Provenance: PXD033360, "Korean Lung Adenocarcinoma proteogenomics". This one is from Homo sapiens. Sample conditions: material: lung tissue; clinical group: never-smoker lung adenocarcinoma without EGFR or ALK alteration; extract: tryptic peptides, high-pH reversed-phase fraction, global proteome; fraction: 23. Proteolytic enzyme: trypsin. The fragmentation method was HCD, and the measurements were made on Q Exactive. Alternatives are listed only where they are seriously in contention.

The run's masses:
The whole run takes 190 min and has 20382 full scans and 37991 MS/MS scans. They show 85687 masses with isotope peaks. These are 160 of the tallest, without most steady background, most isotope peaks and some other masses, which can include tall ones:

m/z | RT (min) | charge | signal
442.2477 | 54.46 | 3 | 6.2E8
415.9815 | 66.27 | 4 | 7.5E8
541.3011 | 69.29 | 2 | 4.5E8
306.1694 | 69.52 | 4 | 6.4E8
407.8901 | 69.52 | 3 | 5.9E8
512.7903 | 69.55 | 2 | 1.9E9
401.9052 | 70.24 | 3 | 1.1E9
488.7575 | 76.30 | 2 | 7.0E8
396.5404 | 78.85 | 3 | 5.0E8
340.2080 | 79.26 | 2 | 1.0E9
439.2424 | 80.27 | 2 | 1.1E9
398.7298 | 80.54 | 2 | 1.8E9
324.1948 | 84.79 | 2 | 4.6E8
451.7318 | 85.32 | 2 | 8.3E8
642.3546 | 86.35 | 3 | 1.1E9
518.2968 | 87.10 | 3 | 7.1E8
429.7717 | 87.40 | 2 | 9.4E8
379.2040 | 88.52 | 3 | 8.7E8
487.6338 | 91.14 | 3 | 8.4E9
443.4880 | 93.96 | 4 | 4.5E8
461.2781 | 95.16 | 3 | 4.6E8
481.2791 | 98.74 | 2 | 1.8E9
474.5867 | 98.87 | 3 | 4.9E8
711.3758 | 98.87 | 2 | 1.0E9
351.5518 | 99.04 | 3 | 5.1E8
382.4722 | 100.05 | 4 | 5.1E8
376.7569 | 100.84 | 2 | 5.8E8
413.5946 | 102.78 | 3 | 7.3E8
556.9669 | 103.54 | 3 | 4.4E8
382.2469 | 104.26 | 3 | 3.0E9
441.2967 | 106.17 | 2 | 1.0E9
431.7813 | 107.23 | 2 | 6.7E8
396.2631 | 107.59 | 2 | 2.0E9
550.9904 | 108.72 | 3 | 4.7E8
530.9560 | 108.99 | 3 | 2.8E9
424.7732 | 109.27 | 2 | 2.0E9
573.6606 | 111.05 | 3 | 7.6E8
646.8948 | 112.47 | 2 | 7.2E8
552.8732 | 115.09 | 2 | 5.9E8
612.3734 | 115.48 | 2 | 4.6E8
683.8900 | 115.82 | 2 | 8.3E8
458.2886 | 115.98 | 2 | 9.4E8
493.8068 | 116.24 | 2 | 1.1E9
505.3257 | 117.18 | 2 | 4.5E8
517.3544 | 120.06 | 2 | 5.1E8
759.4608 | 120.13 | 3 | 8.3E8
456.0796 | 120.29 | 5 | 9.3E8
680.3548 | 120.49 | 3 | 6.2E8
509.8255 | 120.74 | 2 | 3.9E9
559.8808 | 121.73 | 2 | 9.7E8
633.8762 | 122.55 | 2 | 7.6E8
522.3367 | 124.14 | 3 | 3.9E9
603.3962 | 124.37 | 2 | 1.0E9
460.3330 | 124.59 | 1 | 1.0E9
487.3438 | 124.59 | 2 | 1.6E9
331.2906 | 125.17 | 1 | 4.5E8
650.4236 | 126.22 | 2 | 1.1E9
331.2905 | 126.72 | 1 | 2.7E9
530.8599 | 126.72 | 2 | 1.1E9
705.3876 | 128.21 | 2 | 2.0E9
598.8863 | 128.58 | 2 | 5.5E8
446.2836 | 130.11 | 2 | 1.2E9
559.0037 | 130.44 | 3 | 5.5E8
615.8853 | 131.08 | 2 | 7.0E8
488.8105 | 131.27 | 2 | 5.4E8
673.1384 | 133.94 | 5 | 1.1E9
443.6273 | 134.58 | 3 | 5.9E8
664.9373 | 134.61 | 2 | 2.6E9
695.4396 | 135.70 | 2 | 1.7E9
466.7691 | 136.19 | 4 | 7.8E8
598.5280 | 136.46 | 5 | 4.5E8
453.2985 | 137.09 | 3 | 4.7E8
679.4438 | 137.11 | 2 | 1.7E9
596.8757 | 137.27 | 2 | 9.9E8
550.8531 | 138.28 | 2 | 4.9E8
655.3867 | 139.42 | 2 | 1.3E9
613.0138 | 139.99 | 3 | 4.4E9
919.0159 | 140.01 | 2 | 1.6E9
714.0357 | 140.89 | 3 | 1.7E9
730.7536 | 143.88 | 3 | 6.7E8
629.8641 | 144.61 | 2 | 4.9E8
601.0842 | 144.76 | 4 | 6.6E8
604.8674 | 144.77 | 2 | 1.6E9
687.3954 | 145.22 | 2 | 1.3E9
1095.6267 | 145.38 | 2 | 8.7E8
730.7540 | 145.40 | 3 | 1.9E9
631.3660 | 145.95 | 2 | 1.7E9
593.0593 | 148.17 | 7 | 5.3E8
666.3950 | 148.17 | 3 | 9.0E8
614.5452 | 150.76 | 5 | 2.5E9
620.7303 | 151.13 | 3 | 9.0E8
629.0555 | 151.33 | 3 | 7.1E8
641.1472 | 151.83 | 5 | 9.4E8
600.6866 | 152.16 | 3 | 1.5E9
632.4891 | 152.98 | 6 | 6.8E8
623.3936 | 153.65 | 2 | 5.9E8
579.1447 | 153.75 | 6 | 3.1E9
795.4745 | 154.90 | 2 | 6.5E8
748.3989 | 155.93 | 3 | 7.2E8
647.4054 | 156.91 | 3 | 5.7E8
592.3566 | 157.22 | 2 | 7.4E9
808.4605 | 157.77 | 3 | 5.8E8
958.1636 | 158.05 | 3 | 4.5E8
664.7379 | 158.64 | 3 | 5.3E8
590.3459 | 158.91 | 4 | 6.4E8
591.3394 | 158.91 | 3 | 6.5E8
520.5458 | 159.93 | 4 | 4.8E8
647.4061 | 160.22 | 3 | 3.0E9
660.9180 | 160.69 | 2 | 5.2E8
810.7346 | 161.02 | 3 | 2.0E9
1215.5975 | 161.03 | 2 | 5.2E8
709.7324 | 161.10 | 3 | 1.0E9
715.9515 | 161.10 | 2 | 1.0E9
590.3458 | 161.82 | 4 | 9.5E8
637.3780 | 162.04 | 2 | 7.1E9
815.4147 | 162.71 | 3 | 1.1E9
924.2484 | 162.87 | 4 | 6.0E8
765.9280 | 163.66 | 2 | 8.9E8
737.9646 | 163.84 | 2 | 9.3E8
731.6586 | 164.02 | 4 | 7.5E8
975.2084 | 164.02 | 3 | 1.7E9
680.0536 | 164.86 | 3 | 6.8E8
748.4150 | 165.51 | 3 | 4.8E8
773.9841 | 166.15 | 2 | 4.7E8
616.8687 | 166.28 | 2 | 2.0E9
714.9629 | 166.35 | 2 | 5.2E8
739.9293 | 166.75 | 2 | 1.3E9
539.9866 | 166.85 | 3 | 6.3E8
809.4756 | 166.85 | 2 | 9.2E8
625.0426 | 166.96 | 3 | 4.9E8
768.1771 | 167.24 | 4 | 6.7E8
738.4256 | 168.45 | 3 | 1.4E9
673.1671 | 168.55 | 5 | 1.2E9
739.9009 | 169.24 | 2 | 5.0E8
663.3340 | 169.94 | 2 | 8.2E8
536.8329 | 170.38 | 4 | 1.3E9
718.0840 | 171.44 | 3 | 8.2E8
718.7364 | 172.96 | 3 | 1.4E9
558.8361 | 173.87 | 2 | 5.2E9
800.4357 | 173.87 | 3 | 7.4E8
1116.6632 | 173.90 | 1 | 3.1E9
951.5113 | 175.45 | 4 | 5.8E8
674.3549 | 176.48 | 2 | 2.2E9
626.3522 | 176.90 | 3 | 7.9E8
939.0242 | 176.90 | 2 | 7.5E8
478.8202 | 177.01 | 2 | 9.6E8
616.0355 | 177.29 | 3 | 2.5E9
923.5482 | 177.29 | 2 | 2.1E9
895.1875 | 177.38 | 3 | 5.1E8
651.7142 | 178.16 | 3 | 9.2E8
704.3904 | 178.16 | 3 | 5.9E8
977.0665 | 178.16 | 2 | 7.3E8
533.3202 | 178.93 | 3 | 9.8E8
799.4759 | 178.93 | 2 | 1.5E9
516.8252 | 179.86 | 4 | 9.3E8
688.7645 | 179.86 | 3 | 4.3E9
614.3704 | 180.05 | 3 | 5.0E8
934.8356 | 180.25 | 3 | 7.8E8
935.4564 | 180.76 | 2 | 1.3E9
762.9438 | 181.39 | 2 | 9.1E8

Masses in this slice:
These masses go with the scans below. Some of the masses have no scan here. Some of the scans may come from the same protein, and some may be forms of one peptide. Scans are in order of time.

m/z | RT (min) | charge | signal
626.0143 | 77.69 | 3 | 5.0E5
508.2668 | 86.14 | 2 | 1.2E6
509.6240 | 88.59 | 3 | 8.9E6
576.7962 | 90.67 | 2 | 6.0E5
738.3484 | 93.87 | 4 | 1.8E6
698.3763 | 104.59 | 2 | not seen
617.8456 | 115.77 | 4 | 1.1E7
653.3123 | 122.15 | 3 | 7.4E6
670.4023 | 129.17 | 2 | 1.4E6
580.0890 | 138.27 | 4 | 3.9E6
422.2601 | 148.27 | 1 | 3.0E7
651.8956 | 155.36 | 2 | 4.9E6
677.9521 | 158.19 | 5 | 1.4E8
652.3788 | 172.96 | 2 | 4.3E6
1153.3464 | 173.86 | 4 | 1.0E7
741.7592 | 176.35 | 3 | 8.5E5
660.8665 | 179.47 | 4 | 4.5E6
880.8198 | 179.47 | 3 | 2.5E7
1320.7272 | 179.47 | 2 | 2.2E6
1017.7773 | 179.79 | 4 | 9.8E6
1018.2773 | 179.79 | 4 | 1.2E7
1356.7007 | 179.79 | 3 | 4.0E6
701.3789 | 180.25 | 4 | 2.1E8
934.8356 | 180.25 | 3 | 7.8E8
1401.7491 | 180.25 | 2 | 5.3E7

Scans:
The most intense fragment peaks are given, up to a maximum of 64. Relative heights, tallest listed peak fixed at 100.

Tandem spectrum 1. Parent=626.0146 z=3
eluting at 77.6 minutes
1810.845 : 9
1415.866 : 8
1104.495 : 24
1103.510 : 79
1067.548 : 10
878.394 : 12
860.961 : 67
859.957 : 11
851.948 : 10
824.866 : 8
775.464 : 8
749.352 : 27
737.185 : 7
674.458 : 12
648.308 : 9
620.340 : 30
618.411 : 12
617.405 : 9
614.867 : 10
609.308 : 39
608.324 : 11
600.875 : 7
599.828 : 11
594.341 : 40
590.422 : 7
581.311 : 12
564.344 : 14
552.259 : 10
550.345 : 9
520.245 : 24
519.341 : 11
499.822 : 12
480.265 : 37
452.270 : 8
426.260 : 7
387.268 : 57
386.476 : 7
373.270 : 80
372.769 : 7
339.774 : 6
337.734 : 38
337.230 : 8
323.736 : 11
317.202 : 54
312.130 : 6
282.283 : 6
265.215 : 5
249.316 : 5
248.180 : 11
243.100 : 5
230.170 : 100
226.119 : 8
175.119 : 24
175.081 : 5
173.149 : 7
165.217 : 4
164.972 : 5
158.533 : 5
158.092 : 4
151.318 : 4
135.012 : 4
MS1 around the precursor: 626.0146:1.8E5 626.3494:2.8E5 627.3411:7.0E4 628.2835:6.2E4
Candidate peptides: {"(tmt)-SK(tmt)VPQETQSGGGSR": "near certain"}
Protein: Latent-transforming growth factor beta-binding protein 1 (LTBP1, Q14766)
Fragment assignments:
158.092: y1-NH3
175.119: y1
230.170: intact tag
317.202: b1
337.734: b2 2+
387.268: b3 2+
499.822: b5 2+
520.245: y6
552.259: y11 2+
564.344: b6 2+
614.867: b7 2+
620.340: precursor-NH3 3+
648.308: y7
674.458: b2
749.352: y8
878.394: y9
1103.510: y11

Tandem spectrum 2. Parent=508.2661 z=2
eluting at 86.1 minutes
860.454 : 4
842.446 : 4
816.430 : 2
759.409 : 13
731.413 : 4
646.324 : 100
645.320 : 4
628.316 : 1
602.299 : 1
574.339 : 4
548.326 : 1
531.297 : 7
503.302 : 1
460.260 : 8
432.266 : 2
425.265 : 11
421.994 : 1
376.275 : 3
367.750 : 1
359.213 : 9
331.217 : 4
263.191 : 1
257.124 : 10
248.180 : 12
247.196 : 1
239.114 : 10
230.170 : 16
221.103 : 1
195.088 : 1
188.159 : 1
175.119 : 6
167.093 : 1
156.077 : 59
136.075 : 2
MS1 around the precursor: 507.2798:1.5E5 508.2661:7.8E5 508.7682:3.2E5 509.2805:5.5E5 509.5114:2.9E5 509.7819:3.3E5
Candidate peptides: {"(tmt)-ETADITH": "near certain"}
Protein: Rab3 GTPase-activating protein catalytic subunit (RAB3GAP1, Q15042)
Fragment assignments:
156.077: y1
230.170: intact tag
239.114: y2-H2O
257.124: y2
331.217: a1
359.213: b1
432.266: a2
460.260: b2
503.302: a3
531.297: b3
628.316: b4-H2O
646.324: b4
731.413: a5
759.409: b5
842.446: b6-H2O
860.454: b6

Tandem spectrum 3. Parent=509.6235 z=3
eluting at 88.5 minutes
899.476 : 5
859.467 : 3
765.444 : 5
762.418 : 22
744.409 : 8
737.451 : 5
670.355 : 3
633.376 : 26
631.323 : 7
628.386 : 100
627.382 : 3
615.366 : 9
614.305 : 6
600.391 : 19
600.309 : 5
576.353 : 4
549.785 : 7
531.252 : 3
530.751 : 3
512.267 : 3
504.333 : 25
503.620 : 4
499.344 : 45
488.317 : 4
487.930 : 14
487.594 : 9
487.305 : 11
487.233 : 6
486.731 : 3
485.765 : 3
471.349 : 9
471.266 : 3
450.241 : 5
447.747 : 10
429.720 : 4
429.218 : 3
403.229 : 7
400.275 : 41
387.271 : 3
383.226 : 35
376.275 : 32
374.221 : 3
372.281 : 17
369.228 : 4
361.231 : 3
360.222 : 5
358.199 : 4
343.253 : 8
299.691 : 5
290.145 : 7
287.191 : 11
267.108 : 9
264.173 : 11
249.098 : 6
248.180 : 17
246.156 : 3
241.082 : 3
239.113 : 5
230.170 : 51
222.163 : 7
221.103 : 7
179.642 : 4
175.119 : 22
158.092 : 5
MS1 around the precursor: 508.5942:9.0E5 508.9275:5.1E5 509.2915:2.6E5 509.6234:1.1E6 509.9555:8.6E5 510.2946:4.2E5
Candidate peptides: {"(tmt)-GIVEHEEQK(tmt)": "near certain"}
Protein: Splicing factor C9orf78 (C9orf78, Q9NZ63)
Fragment assignments:
230.170: intact tag
239.113: int(EH-CO)
249.098: int(EH-H2O)
267.108: int(EH)
287.191: b1
372.281: a2
374.221: b5-H2O 2+
376.275: y1
383.226: b5 2+
400.275: b2
447.747: b6 2+
450.241: y5 2+
471.349: a3
487.305: y2-NH3
499.344: b3
503.620: precursor-H2O 3+
504.333: y2
512.267: b7 2+
600.391: a4
615.366: y3-H2O
628.386: b4
633.376: y3
737.451: a5
744.409: y4-H2O
762.418: y4
765.444: b5
899.476: y5

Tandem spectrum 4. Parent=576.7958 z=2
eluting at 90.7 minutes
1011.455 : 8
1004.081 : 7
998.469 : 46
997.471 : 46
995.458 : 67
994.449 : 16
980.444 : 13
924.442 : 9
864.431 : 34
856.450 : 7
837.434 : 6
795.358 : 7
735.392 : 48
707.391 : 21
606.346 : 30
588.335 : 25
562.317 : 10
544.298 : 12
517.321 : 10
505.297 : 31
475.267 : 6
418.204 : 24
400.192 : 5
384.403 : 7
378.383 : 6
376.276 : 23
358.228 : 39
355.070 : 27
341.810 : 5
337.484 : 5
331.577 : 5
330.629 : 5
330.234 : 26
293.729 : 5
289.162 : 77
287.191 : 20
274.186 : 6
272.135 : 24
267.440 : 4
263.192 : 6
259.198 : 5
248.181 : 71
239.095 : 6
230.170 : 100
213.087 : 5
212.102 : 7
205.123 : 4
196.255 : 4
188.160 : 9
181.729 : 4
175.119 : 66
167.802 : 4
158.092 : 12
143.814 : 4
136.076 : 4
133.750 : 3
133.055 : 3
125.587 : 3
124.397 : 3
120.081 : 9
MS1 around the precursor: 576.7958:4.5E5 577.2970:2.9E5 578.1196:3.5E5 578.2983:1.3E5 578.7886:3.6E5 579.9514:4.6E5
Candidate peptides: {"(tmt)-GAFTEENR": "near certain"}
Protein: Talin-1 (TLN1, Q9Y490)
Fragment assignments:
120.081: imm F
158.092: y1-NH3
175.119: y1
230.170: intact tag
259.198: a1
272.135: y2-NH3
287.191: b1
289.162: y2
330.234: a2
358.228: b2
400.192: y3-H2O
418.204: y3
505.297: b3
588.335: b4-H2O
606.346: b4
707.391: a5
735.392: b5
795.358: y6
864.431: b6

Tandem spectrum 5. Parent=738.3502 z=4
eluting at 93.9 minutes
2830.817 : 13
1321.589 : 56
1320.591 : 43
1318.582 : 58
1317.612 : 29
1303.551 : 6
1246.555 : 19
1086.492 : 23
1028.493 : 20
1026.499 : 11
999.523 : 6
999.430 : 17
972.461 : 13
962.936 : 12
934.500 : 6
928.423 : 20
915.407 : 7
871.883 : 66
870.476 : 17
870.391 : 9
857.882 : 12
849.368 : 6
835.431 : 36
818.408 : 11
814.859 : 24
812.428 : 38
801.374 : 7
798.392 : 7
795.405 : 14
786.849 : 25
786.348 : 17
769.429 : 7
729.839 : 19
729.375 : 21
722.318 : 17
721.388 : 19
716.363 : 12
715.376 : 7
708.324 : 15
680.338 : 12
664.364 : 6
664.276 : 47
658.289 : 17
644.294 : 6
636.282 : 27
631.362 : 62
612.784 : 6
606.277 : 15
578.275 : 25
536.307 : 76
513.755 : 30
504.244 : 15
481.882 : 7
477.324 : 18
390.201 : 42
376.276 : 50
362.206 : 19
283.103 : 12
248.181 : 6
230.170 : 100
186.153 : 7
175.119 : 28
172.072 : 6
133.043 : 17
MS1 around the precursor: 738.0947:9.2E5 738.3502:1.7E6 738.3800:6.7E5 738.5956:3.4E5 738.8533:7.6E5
Candidate peptides: {"(tmt)-HC(cam)RDIDEC(cam)QQGNLC(cam)VNGQC(cam)K(tmt) with an M+1 precursor": "very likely"}
Protein: Latent-transforming growth factor beta-binding protein 1 (LTBP1, Q14766)
Fragment assignments:
133.043: imm C(cam)
230.170: intact tag
376.276: y1
481.882: b9 3+
513.755: b6 2+
536.307: y2
578.275: b7 2+
658.289: b8 2+
664.364: y3
721.388: y4
722.318: b9 2+
786.348: b10 2+
786.849: b10 2+ M+1
798.392: b4
814.859: b11 2+
818.408: y5-NH3
835.431: y5
871.883: b12 2+
928.423: b13 2+
934.500: y6
999.430: b14-H2O 2+
1026.499: b6

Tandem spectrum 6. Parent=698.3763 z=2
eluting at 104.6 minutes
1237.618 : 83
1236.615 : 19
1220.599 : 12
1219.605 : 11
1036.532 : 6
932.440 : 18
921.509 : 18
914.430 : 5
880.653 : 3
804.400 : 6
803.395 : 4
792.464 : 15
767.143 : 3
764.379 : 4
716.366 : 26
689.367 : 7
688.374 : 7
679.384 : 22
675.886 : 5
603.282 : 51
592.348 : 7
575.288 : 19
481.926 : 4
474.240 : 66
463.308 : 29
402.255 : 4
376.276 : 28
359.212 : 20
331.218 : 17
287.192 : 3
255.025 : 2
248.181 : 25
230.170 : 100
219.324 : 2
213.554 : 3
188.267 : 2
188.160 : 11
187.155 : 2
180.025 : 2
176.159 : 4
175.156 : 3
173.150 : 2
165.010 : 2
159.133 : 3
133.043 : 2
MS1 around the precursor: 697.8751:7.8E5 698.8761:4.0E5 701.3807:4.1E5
Candidate peptides: {"(tmt)-EDELSESK(tmt) with an M+1 precursor": "near certain"}
Protein: Synaptotagmin-like protein 2 (SYTL2, Q9HCH5)
Fragment assignments:
230.170: intact tag
331.218: a1
359.212: b1
376.276: y1
463.308: y2
474.240: b2
575.288: a3
592.348: y3
603.282: b3
679.384: y4
688.374: a4
689.367: precursor-NH3 2+
716.366: b4
792.464: y5
803.395: b5
804.400: b5 M+1
914.430: b6-H2O
921.509: y6
932.440: b6
1036.532: y7

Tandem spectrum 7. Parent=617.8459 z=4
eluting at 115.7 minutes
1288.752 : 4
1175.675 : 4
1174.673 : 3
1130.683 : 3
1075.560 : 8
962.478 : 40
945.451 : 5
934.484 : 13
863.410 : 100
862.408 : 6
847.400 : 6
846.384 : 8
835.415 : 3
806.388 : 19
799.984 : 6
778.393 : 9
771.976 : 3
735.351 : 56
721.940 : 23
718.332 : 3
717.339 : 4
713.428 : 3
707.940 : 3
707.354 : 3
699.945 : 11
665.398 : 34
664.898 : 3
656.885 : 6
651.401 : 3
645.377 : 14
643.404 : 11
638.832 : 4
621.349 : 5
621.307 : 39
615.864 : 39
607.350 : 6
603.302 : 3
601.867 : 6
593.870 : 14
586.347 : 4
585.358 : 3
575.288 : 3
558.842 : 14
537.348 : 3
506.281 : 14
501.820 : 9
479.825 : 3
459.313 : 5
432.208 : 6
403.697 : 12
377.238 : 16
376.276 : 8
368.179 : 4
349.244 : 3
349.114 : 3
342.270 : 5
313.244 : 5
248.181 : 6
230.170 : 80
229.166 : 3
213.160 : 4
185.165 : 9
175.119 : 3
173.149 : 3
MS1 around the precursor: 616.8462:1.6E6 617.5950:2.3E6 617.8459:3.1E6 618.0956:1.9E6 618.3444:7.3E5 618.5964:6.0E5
Candidate peptides: {"(tmt)-FEDNAGVIVNNK(tmt)GEM(ox)K(tmt)": "very likely"}
Protein: Large ribosomal subunit protein uL14 (RPL23, P62829)
Fragment assignments:
185.165: int(VI-CO)
213.160: int(VI)
230.170: intact tag
349.244: a1
376.276: y1
377.238: b1
459.313: y2-CH4SO
506.281: b2
586.347: int(NNK(tmt))
603.302: b3-H2O
621.307: b3
645.377: y4-CH4SO
707.354: a4
717.339: b4-H2O
735.351: b4
778.393: a5
806.388: b5
835.415: a6
846.384: b6-NH3
863.410: b6
934.484: a7
945.451: b7-NH3
962.478: b7
1075.560: b8

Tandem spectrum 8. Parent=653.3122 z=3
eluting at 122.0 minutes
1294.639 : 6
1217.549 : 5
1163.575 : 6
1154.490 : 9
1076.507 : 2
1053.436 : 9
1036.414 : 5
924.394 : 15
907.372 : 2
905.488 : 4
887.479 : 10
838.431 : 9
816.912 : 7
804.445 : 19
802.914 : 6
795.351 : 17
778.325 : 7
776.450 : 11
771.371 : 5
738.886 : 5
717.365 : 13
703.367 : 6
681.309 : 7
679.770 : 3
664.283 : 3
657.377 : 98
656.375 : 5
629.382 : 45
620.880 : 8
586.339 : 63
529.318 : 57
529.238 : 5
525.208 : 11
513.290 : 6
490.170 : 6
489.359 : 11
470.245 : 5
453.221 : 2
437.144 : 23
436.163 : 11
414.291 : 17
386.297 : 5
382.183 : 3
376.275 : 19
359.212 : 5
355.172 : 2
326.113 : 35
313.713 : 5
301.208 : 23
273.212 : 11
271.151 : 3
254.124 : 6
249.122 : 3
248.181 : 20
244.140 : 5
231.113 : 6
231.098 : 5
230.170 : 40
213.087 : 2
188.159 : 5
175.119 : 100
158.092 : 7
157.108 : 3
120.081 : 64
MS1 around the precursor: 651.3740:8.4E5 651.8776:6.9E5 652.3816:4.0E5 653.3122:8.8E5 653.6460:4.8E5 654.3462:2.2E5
Candidate peptides: {"(tmt)-ALDGAFTEENRAQC(triox)R": "very likely"}
Protein: Talin-1 (TLN1, Q9Y490)
Fragment assignments:
120.081: imm F
157.108: y1-H2O
158.092: y1-NH3
175.119: y1
213.087: int(TE-H2O)
230.170: intact tag
231.098: int(TE)
231.113: int(FT-H2O)
249.122: int(FT)
271.151: int(NR)
273.212: a1
301.208: b1
326.113: y2
386.297: a2
414.291: b2
436.163: y3-H2O
437.144: y3-NH3
470.245: int(NRAQ)
525.208: y4
529.238: int(EENR)
529.318: b3
586.339: b4
629.382: a5
657.377: b5
664.283: y5-NH3
681.309: y5
717.365: b11 2+
776.450: a6
778.325: y6-NH3
795.351: y6
804.445: b6
816.912: b13 2+
887.479: b7-H2O
905.488: b7
907.372: y7-NH3
924.394: y7
1036.414: y8-NH3
1053.436: y8
1154.490: y9
1163.575: b9

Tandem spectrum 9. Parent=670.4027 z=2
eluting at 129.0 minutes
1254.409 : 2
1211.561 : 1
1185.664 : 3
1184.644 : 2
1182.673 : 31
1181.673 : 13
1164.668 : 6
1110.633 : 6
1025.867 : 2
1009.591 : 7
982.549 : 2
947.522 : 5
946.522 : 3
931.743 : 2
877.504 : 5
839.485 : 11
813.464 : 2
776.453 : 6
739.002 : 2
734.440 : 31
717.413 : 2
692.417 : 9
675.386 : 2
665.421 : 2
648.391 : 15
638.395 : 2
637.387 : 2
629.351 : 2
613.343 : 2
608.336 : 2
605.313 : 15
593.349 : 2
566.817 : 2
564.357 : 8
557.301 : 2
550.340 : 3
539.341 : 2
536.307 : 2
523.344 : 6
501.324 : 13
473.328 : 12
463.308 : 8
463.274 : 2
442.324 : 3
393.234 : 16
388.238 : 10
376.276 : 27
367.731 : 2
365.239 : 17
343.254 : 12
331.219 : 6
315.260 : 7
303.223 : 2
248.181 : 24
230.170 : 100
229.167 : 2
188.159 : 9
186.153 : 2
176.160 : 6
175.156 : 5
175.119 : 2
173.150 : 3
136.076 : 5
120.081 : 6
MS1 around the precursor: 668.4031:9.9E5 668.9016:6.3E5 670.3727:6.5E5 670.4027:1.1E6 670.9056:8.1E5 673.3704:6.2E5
Candidate peptides: {"(tmt)-TGLFQTSK(tmt)": "near certain"}
Protein: Synaptotagmin-like protein 2 (SYTL2, Q9HCH5)
Fragment assignments:
120.081: imm F
230.170: intact tag
303.223: a1
331.219: b1
376.276: y1
388.238: b2
463.308: y2
473.328: a3
501.324: b3
564.357: y3
648.391: b4
675.386: y4-NH3
692.417: y4
776.453: b5
839.485: y5
877.504: b6
946.522: b7-H2O
1009.591: y7

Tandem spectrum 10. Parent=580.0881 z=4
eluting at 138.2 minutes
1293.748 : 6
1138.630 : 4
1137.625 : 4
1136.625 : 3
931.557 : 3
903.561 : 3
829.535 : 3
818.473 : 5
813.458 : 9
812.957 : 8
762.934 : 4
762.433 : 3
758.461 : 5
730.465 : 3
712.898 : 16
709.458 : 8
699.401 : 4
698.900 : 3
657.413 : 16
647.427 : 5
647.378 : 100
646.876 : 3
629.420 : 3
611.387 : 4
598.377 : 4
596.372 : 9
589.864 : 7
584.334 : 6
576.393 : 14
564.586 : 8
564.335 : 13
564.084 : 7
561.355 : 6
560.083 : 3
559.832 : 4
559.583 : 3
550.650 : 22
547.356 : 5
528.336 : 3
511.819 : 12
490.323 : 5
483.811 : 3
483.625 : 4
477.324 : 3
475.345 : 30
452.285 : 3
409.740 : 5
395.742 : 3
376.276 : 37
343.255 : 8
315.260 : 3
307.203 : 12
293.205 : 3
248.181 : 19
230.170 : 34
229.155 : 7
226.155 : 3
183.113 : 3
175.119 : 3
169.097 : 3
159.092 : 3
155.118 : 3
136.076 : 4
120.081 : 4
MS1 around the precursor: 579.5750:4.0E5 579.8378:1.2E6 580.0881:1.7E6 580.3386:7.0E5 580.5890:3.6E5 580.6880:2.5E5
Candidate peptides: {"(tmt)-LNRLPAAGVGDMVM(ox)ATVK(tmt)": "very likely"}
Protein: Large ribosomal subunit protein uL14 (RPL23, P62829)
Fragment assignments:
169.097: int(PA)
230.170: intact tag
307.203: b3 2+
315.260: a1
343.255: b1
376.276: y1
475.345: y2
511.819: b8 2+
561.355: b9 2+
564.084: precursor-CH4SO 4+
564.335: precursor-CH4SO 4+ M+1
564.586: precursor-CH4SO 4+ M+2
576.393: y3
589.864: b10 2+
596.372: b3-NH3
629.420: y4-H2O
647.378: b11 2+
647.427: y4
709.458: b4-NH3
712.898: b12 2+
730.465: y5-CH4SO
762.433: b13 2+
762.934: b13 2+ M+1
829.535: y6-CH4SO
1293.748: b11

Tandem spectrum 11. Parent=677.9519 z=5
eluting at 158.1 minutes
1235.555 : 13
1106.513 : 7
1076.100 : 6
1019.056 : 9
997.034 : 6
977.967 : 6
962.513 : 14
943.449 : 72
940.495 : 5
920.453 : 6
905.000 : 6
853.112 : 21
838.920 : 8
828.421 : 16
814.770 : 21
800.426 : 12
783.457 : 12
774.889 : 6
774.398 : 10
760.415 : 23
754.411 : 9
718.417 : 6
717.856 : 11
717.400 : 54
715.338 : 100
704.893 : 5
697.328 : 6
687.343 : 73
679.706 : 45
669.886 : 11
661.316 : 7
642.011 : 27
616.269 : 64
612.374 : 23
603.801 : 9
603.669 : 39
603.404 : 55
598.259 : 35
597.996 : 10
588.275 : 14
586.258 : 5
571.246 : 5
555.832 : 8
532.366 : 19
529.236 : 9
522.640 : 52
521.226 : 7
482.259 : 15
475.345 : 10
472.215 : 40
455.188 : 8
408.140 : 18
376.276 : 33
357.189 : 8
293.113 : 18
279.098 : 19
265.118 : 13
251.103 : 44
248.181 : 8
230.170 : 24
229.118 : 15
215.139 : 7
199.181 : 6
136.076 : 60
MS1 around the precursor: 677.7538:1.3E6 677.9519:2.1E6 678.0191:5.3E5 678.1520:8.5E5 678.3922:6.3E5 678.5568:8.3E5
Candidate peptides: not identified

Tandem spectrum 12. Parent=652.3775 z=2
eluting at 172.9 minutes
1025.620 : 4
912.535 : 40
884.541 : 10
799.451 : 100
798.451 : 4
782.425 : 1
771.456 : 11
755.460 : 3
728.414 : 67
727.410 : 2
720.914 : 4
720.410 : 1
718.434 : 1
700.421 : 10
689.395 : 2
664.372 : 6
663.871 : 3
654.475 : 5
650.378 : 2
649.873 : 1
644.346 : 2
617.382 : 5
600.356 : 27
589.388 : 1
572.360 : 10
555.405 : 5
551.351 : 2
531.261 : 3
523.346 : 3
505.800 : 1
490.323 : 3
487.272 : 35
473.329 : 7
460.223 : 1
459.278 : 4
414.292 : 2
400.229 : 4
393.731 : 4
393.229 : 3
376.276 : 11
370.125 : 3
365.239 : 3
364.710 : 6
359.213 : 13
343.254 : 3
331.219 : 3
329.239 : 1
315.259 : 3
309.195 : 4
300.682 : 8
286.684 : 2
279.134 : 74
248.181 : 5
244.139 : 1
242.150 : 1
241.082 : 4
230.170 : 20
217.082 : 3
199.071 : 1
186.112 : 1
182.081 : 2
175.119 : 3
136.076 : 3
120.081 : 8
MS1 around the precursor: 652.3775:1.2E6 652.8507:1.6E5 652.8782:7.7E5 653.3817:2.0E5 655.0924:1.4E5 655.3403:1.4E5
Candidate peptides: {"(tmt)-EQLQALIPY": "near certain"}
Protein: Atlastin-3 (ATL3, Q6DD88)
Fragment assignments:
136.076: imm Y
182.081: y1
230.170: intact tag
242.150: int(QL)
279.134: y2
331.219: a1
359.213: b1
459.278: a2
487.272: b2
572.360: a3
600.356: b3
700.421: a4
728.414: b4
771.456: a5
782.425: b5-NH3
799.451: b5
884.541: a6
912.535: b6
1025.620: b7

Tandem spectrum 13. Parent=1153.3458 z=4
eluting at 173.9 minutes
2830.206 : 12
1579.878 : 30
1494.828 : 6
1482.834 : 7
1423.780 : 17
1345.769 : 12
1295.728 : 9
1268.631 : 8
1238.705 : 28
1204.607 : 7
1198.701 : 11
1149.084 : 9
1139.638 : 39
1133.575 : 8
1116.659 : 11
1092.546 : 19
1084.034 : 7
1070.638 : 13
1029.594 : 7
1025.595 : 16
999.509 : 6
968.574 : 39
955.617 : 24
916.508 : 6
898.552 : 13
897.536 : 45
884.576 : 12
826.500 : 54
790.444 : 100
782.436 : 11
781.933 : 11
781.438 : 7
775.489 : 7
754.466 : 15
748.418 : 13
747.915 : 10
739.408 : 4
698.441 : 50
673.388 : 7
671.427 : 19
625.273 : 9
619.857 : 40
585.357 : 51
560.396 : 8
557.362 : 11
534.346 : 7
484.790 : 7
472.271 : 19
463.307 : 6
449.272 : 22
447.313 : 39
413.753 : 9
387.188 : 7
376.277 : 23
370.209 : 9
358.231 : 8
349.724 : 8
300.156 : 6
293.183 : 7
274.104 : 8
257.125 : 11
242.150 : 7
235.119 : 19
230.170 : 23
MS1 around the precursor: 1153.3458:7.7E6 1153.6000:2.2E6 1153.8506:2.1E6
Candidate peptides: {"(tmt)-QNLLQAAGNVGQASGELLQQIGESDTDPHFQDALM(ox)QLAK(tmt)": "very likely"}
Protein: Talin-1 (TLN1, Q9Y490)
Fragment assignments:
230.170: intact tag
235.119: int(PH)
242.150: int(LQ)
257.125: int(QQ)
274.104: int(SGE)
300.156: int(GEL)
358.231: b1
370.209: int(LQQ)
376.277: y1
387.188: int(SGEL)
447.313: y2
472.271: b2
557.362: a3
560.396: y3
585.357: b3
625.273: int(PHFQD)
671.427: y4-NH3
698.441: b4
826.500: b5
884.576: y6-CH4SO
897.536: b6
955.617: y7-CH4SO
968.574: b7
1025.595: b8
1070.638: y8-CH4SO
1139.638: b9
1149.084: precursor-NH3 4+
1198.701: y9-CH4SO
1238.705: b10
1295.728: b11
1345.769: y10-CH4SO
1423.780: b12
1482.834: y11-CH4SO
1494.828: b13
1579.878: y12-CH4SO

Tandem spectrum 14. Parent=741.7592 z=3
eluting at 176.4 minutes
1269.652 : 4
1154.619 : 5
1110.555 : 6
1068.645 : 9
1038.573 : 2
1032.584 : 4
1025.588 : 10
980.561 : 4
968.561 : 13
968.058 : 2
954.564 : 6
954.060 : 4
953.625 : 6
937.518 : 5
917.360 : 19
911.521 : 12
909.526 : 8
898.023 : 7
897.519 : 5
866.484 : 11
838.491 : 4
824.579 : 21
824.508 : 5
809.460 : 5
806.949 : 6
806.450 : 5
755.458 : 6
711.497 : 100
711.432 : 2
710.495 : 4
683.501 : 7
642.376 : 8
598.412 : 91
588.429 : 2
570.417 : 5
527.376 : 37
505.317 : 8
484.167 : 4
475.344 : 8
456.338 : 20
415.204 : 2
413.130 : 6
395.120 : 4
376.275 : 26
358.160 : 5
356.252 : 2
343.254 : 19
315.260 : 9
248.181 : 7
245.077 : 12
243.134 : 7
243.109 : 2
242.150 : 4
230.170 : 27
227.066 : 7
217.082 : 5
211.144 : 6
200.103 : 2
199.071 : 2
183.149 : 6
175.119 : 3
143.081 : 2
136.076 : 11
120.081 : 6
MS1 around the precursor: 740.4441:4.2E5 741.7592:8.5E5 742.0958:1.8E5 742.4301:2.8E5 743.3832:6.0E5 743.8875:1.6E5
Candidate peptides: {"(tmt)-LLAALLEDEGGSGRPLLQAA": "near certain"}
Protein: Talin-1 (TLN1, Q9Y490)
Fragment assignments:
143.081: y2-H2O
183.149: int(PL-CO)
200.103: int(QA)
211.144: int(PL)
217.082: int(ED-CO)
227.066: int(ED-H2O)
230.170: intact tag
242.150: int(LQ)
243.134: int(LE)
245.077: int(ED)
315.260: a1
343.254: b1
358.160: int(LED)
456.338: b2
527.376: b3
570.417: a4
598.412: b4
683.501: a5
711.497: b5
806.450: b14 2+
806.949: b14 2+ M+1
824.579: b6
911.521: b16 2+
953.625: b7
968.058: b17 2+
1068.645: b8

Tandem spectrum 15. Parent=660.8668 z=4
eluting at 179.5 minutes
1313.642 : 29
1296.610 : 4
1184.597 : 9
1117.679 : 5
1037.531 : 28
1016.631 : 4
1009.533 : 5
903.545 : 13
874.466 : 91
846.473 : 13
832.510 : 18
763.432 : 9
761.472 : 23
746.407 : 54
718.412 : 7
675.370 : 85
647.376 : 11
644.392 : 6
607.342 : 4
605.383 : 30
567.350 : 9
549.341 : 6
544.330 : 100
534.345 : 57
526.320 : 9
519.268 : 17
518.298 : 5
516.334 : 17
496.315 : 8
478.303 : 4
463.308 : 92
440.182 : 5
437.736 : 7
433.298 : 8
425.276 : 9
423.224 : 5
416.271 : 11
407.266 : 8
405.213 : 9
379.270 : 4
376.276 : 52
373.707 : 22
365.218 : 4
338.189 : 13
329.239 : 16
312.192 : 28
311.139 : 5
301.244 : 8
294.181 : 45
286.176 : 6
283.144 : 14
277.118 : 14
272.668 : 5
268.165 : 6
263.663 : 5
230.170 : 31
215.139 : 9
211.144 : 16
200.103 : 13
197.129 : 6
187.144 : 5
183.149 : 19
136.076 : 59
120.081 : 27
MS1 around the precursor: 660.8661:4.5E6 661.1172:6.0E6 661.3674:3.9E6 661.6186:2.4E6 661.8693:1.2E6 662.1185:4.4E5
Candidate peptides: {"(tmt)-VSQMAQYFEPLTLAAVGAASK(tmt)": "near certain"}
Protein: Talin-1 (TLN1, Q9Y490)
Fragment assignments:
120.081: imm F
136.076: imm Y
183.149: int(PL-CO)
187.144: int(LT-CO)
197.129: int(LT-H2O)
200.103: int(AQ)
211.144: int(PL)
215.139: int(LT)
230.170: intact tag
268.165: int(TLA-H2O)
277.118: int(FE)
283.144: int(YF-CO)
286.176: int(TLA)
294.181: int(PLT-H2O)
301.244: a1
311.139: int(YF)
312.192: int(PLT)
329.239: b1
376.276: y1
416.271: b2
425.276: int(PLTL)
440.182: int(YFE)
463.308: y2
496.315: int(PLTLA)
516.334: a3
526.320: b3-H2O
534.345: y3
544.330: b3
567.350: int(PLTLAA)
605.383: y4
644.392: y5-H2O
647.376: a4
675.370: b4
718.412: a5
746.407: b5
761.472: y6
832.510: y7
846.473: a6
874.466: b6
903.545: y8
1009.533: a7
1016.631: y9
1037.531: b7
1117.679: y10
1184.597: b8
1296.610: b9-NH3
1313.642: b9

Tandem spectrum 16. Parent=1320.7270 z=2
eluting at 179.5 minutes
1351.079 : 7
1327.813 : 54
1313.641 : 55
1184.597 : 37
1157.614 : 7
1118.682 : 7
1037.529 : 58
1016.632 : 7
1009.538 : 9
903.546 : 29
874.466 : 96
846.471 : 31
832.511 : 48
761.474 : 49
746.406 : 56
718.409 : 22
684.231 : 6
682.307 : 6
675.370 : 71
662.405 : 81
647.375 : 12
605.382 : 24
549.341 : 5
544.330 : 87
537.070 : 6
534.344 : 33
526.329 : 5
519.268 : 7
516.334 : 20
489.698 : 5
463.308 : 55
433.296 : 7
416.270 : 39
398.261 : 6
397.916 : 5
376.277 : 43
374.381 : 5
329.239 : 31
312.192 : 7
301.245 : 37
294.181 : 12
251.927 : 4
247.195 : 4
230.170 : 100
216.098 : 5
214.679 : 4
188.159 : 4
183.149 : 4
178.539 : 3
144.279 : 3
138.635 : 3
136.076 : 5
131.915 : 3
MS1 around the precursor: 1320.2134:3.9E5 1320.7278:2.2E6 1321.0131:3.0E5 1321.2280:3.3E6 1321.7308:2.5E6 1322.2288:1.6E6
The same neutral mass as scan 15, in a different charge state and at about the same time. Recurring here: that scan's y1, y2, y3, y4, y6, y7, y8 and y9.
Candidate peptides: {"(tmt)-VSQMAQYFEPLTLAAVGAASK(tmt)": "near certain"}
Protein: Talin-1 (TLN1, Q9Y490)
Fragment assignments:
136.076: imm Y
216.098: int(SQ)
230.170: intact tag
294.181: int(PLT-H2O)
301.245: a1
312.192: int(PLT)
329.239: b1
376.277: y1
398.261: b2-H2O
416.270: b2
463.308: y2
516.334: a3
534.344: y3
544.330: b3
605.382: y4
647.375: a4
662.405: y5
675.370: b4
718.409: a5
746.406: b5
761.474: y6
832.511: y7
846.471: a6
874.466: b6
903.546: y8
1009.538: a7
1016.632: y9
1037.529: b7
1184.597: b8
1313.641: b9
1327.813: y12

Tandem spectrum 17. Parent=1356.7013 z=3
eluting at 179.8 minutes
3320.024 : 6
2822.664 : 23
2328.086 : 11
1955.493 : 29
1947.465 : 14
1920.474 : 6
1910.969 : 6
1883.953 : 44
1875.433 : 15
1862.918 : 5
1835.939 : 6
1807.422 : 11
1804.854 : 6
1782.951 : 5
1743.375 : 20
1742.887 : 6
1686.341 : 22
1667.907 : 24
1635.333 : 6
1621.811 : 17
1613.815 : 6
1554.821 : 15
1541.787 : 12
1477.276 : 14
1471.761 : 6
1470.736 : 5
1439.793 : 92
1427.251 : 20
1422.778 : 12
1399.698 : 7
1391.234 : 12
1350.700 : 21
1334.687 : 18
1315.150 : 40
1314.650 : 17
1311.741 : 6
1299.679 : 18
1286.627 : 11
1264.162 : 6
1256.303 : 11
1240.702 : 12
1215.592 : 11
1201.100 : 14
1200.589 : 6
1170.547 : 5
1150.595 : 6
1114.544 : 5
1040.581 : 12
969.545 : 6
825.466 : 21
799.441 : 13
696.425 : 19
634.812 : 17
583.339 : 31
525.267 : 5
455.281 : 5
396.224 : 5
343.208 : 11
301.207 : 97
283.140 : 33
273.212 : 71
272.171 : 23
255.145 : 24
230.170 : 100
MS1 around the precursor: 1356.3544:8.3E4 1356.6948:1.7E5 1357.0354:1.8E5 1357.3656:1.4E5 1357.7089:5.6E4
Candidate peptides: {"(tmt)-APGQLEC(cam)ETAIAALNSC(cam)LRDLDQASLAAVSQQLAPR with an M+1 precursor": "near certain"}
Protein: Talin-1 (TLN1, Q9Y490)
Fragment assignments:
230.170: intact tag
255.145: y2-NH3
272.171: y2
273.212: a1
283.140: int(PGQ)
301.207: b1
343.208: y3
396.224: int(PGQL)
455.281: b3
525.267: int(PGQLE)
583.339: b4
696.425: b5
799.441: y7
825.466: b6
969.545: y9
1040.581: y10
1114.544: b8
1200.589: b20 2+
1201.100: b20 2+ M+1
1215.592: b9
1240.702: y12
1256.303: y35 3+
1286.627: b10
1311.741: y13
1314.650: b22 2+
1315.150: b22 2+ M+1
1334.687: y25 2+
1350.700: precursor-NH3 3+
1391.234: y26 2+
1399.698: b11
1422.778: y14-NH3
1439.793: y14
1470.736: b12
1477.276: y28 2+
1541.787: b13
1554.821: y15
1621.811: y30 2+
1667.907: y16
1686.341: y31 2+
1742.887: y32 2+
1743.375: y32 2+ M+1
1782.951: y17
1862.918: b33 2+
1875.433: y35-NH3 2+
1883.953: y35 2+

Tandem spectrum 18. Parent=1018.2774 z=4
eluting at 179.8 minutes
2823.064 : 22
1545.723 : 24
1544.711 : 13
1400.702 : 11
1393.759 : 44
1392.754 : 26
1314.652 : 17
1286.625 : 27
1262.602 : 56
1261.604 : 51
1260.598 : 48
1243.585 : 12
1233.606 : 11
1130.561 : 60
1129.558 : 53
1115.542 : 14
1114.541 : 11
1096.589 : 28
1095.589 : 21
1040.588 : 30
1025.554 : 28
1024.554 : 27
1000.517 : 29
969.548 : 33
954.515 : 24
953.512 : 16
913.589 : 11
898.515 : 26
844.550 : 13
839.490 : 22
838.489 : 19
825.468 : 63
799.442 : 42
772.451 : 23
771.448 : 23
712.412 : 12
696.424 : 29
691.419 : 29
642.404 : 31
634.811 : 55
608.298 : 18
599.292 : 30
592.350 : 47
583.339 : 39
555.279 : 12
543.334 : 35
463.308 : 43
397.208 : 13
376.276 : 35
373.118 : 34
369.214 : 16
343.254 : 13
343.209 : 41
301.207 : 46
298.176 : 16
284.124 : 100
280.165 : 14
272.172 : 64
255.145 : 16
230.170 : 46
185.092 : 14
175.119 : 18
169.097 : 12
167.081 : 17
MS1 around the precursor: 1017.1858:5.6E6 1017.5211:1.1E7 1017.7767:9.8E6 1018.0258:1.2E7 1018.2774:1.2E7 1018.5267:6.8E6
Candidate peptides: {"(tmt)-APGQLEC(cam)ETAIAALNSC(cam)LRDLDQASLAAVSQQLAPR with an M+3 precursor": "very likely"}
Protein: Talin-1 (TLN1, Q9Y490)
Fragment assignments:
175.119: y1
230.170: intact tag
255.145: y2-NH3
272.172: y2
301.207: b1
343.209: y3
583.339: b4
696.424: b5
712.412: y6
799.442: y7
825.468: b6
898.515: y8
969.548: y9
1040.588: y10
1114.541: b8
1115.542: b8 M+1
1286.625: b10
1314.652: b22 2+

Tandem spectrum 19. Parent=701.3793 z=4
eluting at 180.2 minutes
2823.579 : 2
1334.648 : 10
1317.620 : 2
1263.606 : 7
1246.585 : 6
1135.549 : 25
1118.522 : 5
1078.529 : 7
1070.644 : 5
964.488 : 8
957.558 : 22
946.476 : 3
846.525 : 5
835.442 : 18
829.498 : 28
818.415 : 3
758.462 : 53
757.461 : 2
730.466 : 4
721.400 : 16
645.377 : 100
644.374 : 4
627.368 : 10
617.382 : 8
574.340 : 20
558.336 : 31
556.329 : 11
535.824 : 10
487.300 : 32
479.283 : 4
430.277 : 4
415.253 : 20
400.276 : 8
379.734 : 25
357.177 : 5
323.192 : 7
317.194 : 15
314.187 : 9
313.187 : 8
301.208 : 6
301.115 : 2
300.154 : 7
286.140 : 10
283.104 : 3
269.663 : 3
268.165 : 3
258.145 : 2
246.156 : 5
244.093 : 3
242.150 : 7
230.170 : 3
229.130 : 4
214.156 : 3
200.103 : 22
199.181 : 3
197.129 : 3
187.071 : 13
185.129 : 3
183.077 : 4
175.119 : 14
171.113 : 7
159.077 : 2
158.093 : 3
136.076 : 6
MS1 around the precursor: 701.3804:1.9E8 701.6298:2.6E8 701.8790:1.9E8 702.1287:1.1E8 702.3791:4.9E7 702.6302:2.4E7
Candidate peptides: {"(tmt)-AVSSAIAQLLGEVAQGNENYAGIAAR": "near certain"}
Protein: Talin-1 (TLN1, Q9Y490)
Fragment assignments:
136.076: imm Y
158.093: y1-NH3
159.077: int(SA)
171.113: int(LG)
175.119: y1
185.129: int(AI)
187.071: int(GE)
200.103: int(AQ)
214.156: int(QL-CO)
229.130: y2-NH3
230.170: intact tag
242.150: int(QL)
244.093: int(NE)
246.156: y2
283.104: int(GNE-H2O)
286.140: int(GEV)
300.154: int(LGE)
301.115: int(GNE)
301.208: b1
313.187: int(IAQ)
317.194: y3
357.177: int(GEVA)
400.276: b2
430.277: y4
556.329: b4-H2O
558.336: y6
574.340: b4
617.382: a5
627.368: b5-H2O
645.377: b5
721.400: y7
730.466: a6
758.462: b6
818.415: y8-NH3
829.498: b7
835.442: y8
946.476: y9-H2O
957.558: b8
964.488: y9
1070.644: b9
1078.529: y10
1118.522: y11-NH3
1135.549: y11
1246.585: y12-NH3
1263.606: y12
1317.620: y13-NH3
1334.648: y13

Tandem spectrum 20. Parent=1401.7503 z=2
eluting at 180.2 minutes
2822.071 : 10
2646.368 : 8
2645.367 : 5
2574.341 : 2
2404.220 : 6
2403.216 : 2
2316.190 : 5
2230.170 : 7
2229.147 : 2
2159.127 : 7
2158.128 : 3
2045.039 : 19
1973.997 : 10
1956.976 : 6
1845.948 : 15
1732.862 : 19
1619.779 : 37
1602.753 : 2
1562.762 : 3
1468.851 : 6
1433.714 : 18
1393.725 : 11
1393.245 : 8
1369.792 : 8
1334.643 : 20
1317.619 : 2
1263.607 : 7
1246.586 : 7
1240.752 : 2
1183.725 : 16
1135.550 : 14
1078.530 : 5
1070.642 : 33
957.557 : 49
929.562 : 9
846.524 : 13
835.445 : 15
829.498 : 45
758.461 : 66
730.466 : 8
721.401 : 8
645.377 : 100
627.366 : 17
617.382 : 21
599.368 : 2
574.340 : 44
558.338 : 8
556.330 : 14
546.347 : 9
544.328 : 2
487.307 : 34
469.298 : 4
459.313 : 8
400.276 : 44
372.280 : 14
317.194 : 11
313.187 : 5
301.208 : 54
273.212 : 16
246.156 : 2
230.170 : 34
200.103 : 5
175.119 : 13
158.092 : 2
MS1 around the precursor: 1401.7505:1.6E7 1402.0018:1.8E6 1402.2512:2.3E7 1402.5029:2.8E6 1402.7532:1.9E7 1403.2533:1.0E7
Same neutral mass as scan 19, at another charge and at about the same time. The peaks in common include scan 19's y3, y6, y7, y8, y10, y11, y12 and y13.
Candidate peptides: {"(tmt)-AVSSAIAQLLGEVAQGNENYAGIAAR": "near certain"}
Protein: Talin-1 (TLN1, Q9Y490)
Fragment assignments:
158.092: y1-NH3
175.119: y1
200.103: int(AQ)
230.170: intact tag
246.156: y2
273.212: a1
301.208: b1
313.187: int(IAQ)
317.194: y3
372.280: a2
400.276: b2
459.313: a3
469.298: b3-H2O
487.307: b3
546.347: a4
556.330: b4-H2O
558.338: y6
574.340: b4
617.382: a5
627.366: b5-H2O
645.377: b5
721.401: y7
730.466: a6
758.461: b6
829.498: b7
835.445: y8
929.562: a8
957.557: b8
1070.642: b9
1078.530: y10
1135.550: y11
1183.725: b10
1240.752: b11
1246.586: y12-NH3
1263.607: y12
1317.619: y13-NH3
1334.643: y13
1369.792: b12
1393.245: precursor-NH3 2+
1433.714: y14
1468.851: b13
1562.762: y15
1602.753: y16-NH3
1619.779: y16
1732.862: y17
1845.948: y18
1956.976: y19-NH3
1973.997: y19
2045.039: y20
2158.128: y21
2229.147: y22
2316.190: b21
2403.216: y24
2404.220: y24 M+1

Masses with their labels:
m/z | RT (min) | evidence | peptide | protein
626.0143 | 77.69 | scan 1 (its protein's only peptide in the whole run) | (tmt)-SK(tmt)VPQETQSGGGSR | LTBP1 (rests on one peptide)
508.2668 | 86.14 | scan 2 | (tmt)-ETADITH | RAB3GAP1
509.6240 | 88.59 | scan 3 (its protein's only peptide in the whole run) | (tmt)-GIVEHEEQK(tmt) | C9orf78 (rests on one peptide)
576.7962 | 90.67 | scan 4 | (tmt)-GAFTEENR | TLN1
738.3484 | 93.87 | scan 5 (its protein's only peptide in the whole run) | (tmt)-HC(cam)RDIDEC(cam)QQGNLC(cam)VNGQC(cam)K(tmt) with an M+1 precursor | LTBP1 (rests on one peptide)
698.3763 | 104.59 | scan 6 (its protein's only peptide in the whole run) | (tmt)-EDELSESK(tmt) with an M+1 precursor | SYTL2 (rests on one peptide)
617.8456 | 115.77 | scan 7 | (tmt)-FEDNAGVIVNNK(tmt)GEM(ox)K(tmt) | RPL23
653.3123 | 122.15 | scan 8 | (tmt)-ALDGAFTEENRAQC(triox)R | TLN1
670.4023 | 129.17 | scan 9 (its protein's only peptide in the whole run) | (tmt)-TGLFQTSK(tmt) | SYTL2 (rests on one peptide)
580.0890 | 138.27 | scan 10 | (tmt)-LNRLPAAGVGDMVM(ox)ATVK(tmt) | RPL23
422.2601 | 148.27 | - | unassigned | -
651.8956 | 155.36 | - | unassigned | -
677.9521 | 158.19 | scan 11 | unassigned | -
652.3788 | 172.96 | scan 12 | (tmt)-EQLQALIPY | ATL3
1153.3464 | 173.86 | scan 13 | (tmt)-QNLLQAAGNVGQASGELLQQIGESDTDPHFQDALM(ox)QLAK(tmt) | TLN1
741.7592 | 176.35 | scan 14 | (tmt)-LLAALLEDEGGSGRPLLQAA | TLN1
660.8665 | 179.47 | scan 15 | (tmt)-VSQMAQYFEPLTLAAVGAASK(tmt) | TLN1
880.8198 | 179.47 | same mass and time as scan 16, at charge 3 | (tmt)-VSQMAQYFEPLTLAAVGAASK(tmt) | TLN1
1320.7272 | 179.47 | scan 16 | (tmt)-VSQMAQYFEPLTLAAVGAASK(tmt) | TLN1
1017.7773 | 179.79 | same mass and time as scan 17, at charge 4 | (tmt)-APGQLEC(cam)ETAIAALNSC(cam)LRDLDQASLAAVSQQLAPR with an M+1 precursor | TLN1
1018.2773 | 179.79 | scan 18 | (tmt)-APGQLEC(cam)ETAIAALNSC(cam)LRDLDQASLAAVSQQLAPR with an M+3 precursor | TLN1
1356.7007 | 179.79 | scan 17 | (tmt)-APGQLEC(cam)ETAIAALNSC(cam)LRDLDQASLAAVSQQLAPR with an M+1 precursor | TLN1
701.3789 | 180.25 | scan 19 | (tmt)-AVSSAIAQLLGEVAQGNENYAGIAAR | TLN1
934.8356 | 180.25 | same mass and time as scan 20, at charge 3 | (tmt)-AVSSAIAQLLGEVAQGNENYAGIAAR | TLN1
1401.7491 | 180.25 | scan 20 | (tmt)-AVSSAIAQLLGEVAQGNENYAGIAAR | TLN1

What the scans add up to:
- Scans 1 and 5: 2 peptides of Latent-transforming growth factor beta-binding protein 1 (LTBP1, Q14766). These scans cover residues 141-154 and 1076-1095 of its 1721 residues.
- Scans 4, 8, 13, 14, 15, 16, 17, 18, 19 and 20: 7 peptides of Talin-1 (TLN1, Q9Y490). These scans cover residues 593-612, 635-673, 1097-1122, 1545-1559, 1655-1690 and 1731-1751 of its 2541 residues.
- Scans 6 and 9: 2 peptides of Synaptotagmin-like protein 2 (SYTL2, Q9HCH5). These scans cover residues 186-201 of its 934 residues.
- Scans 7 and 10: 2 peptides of Large ribosomal subunit protein uL14 (RPL23, P62829). These scans cover residues 49-66 and 98-113 of its 140 residues.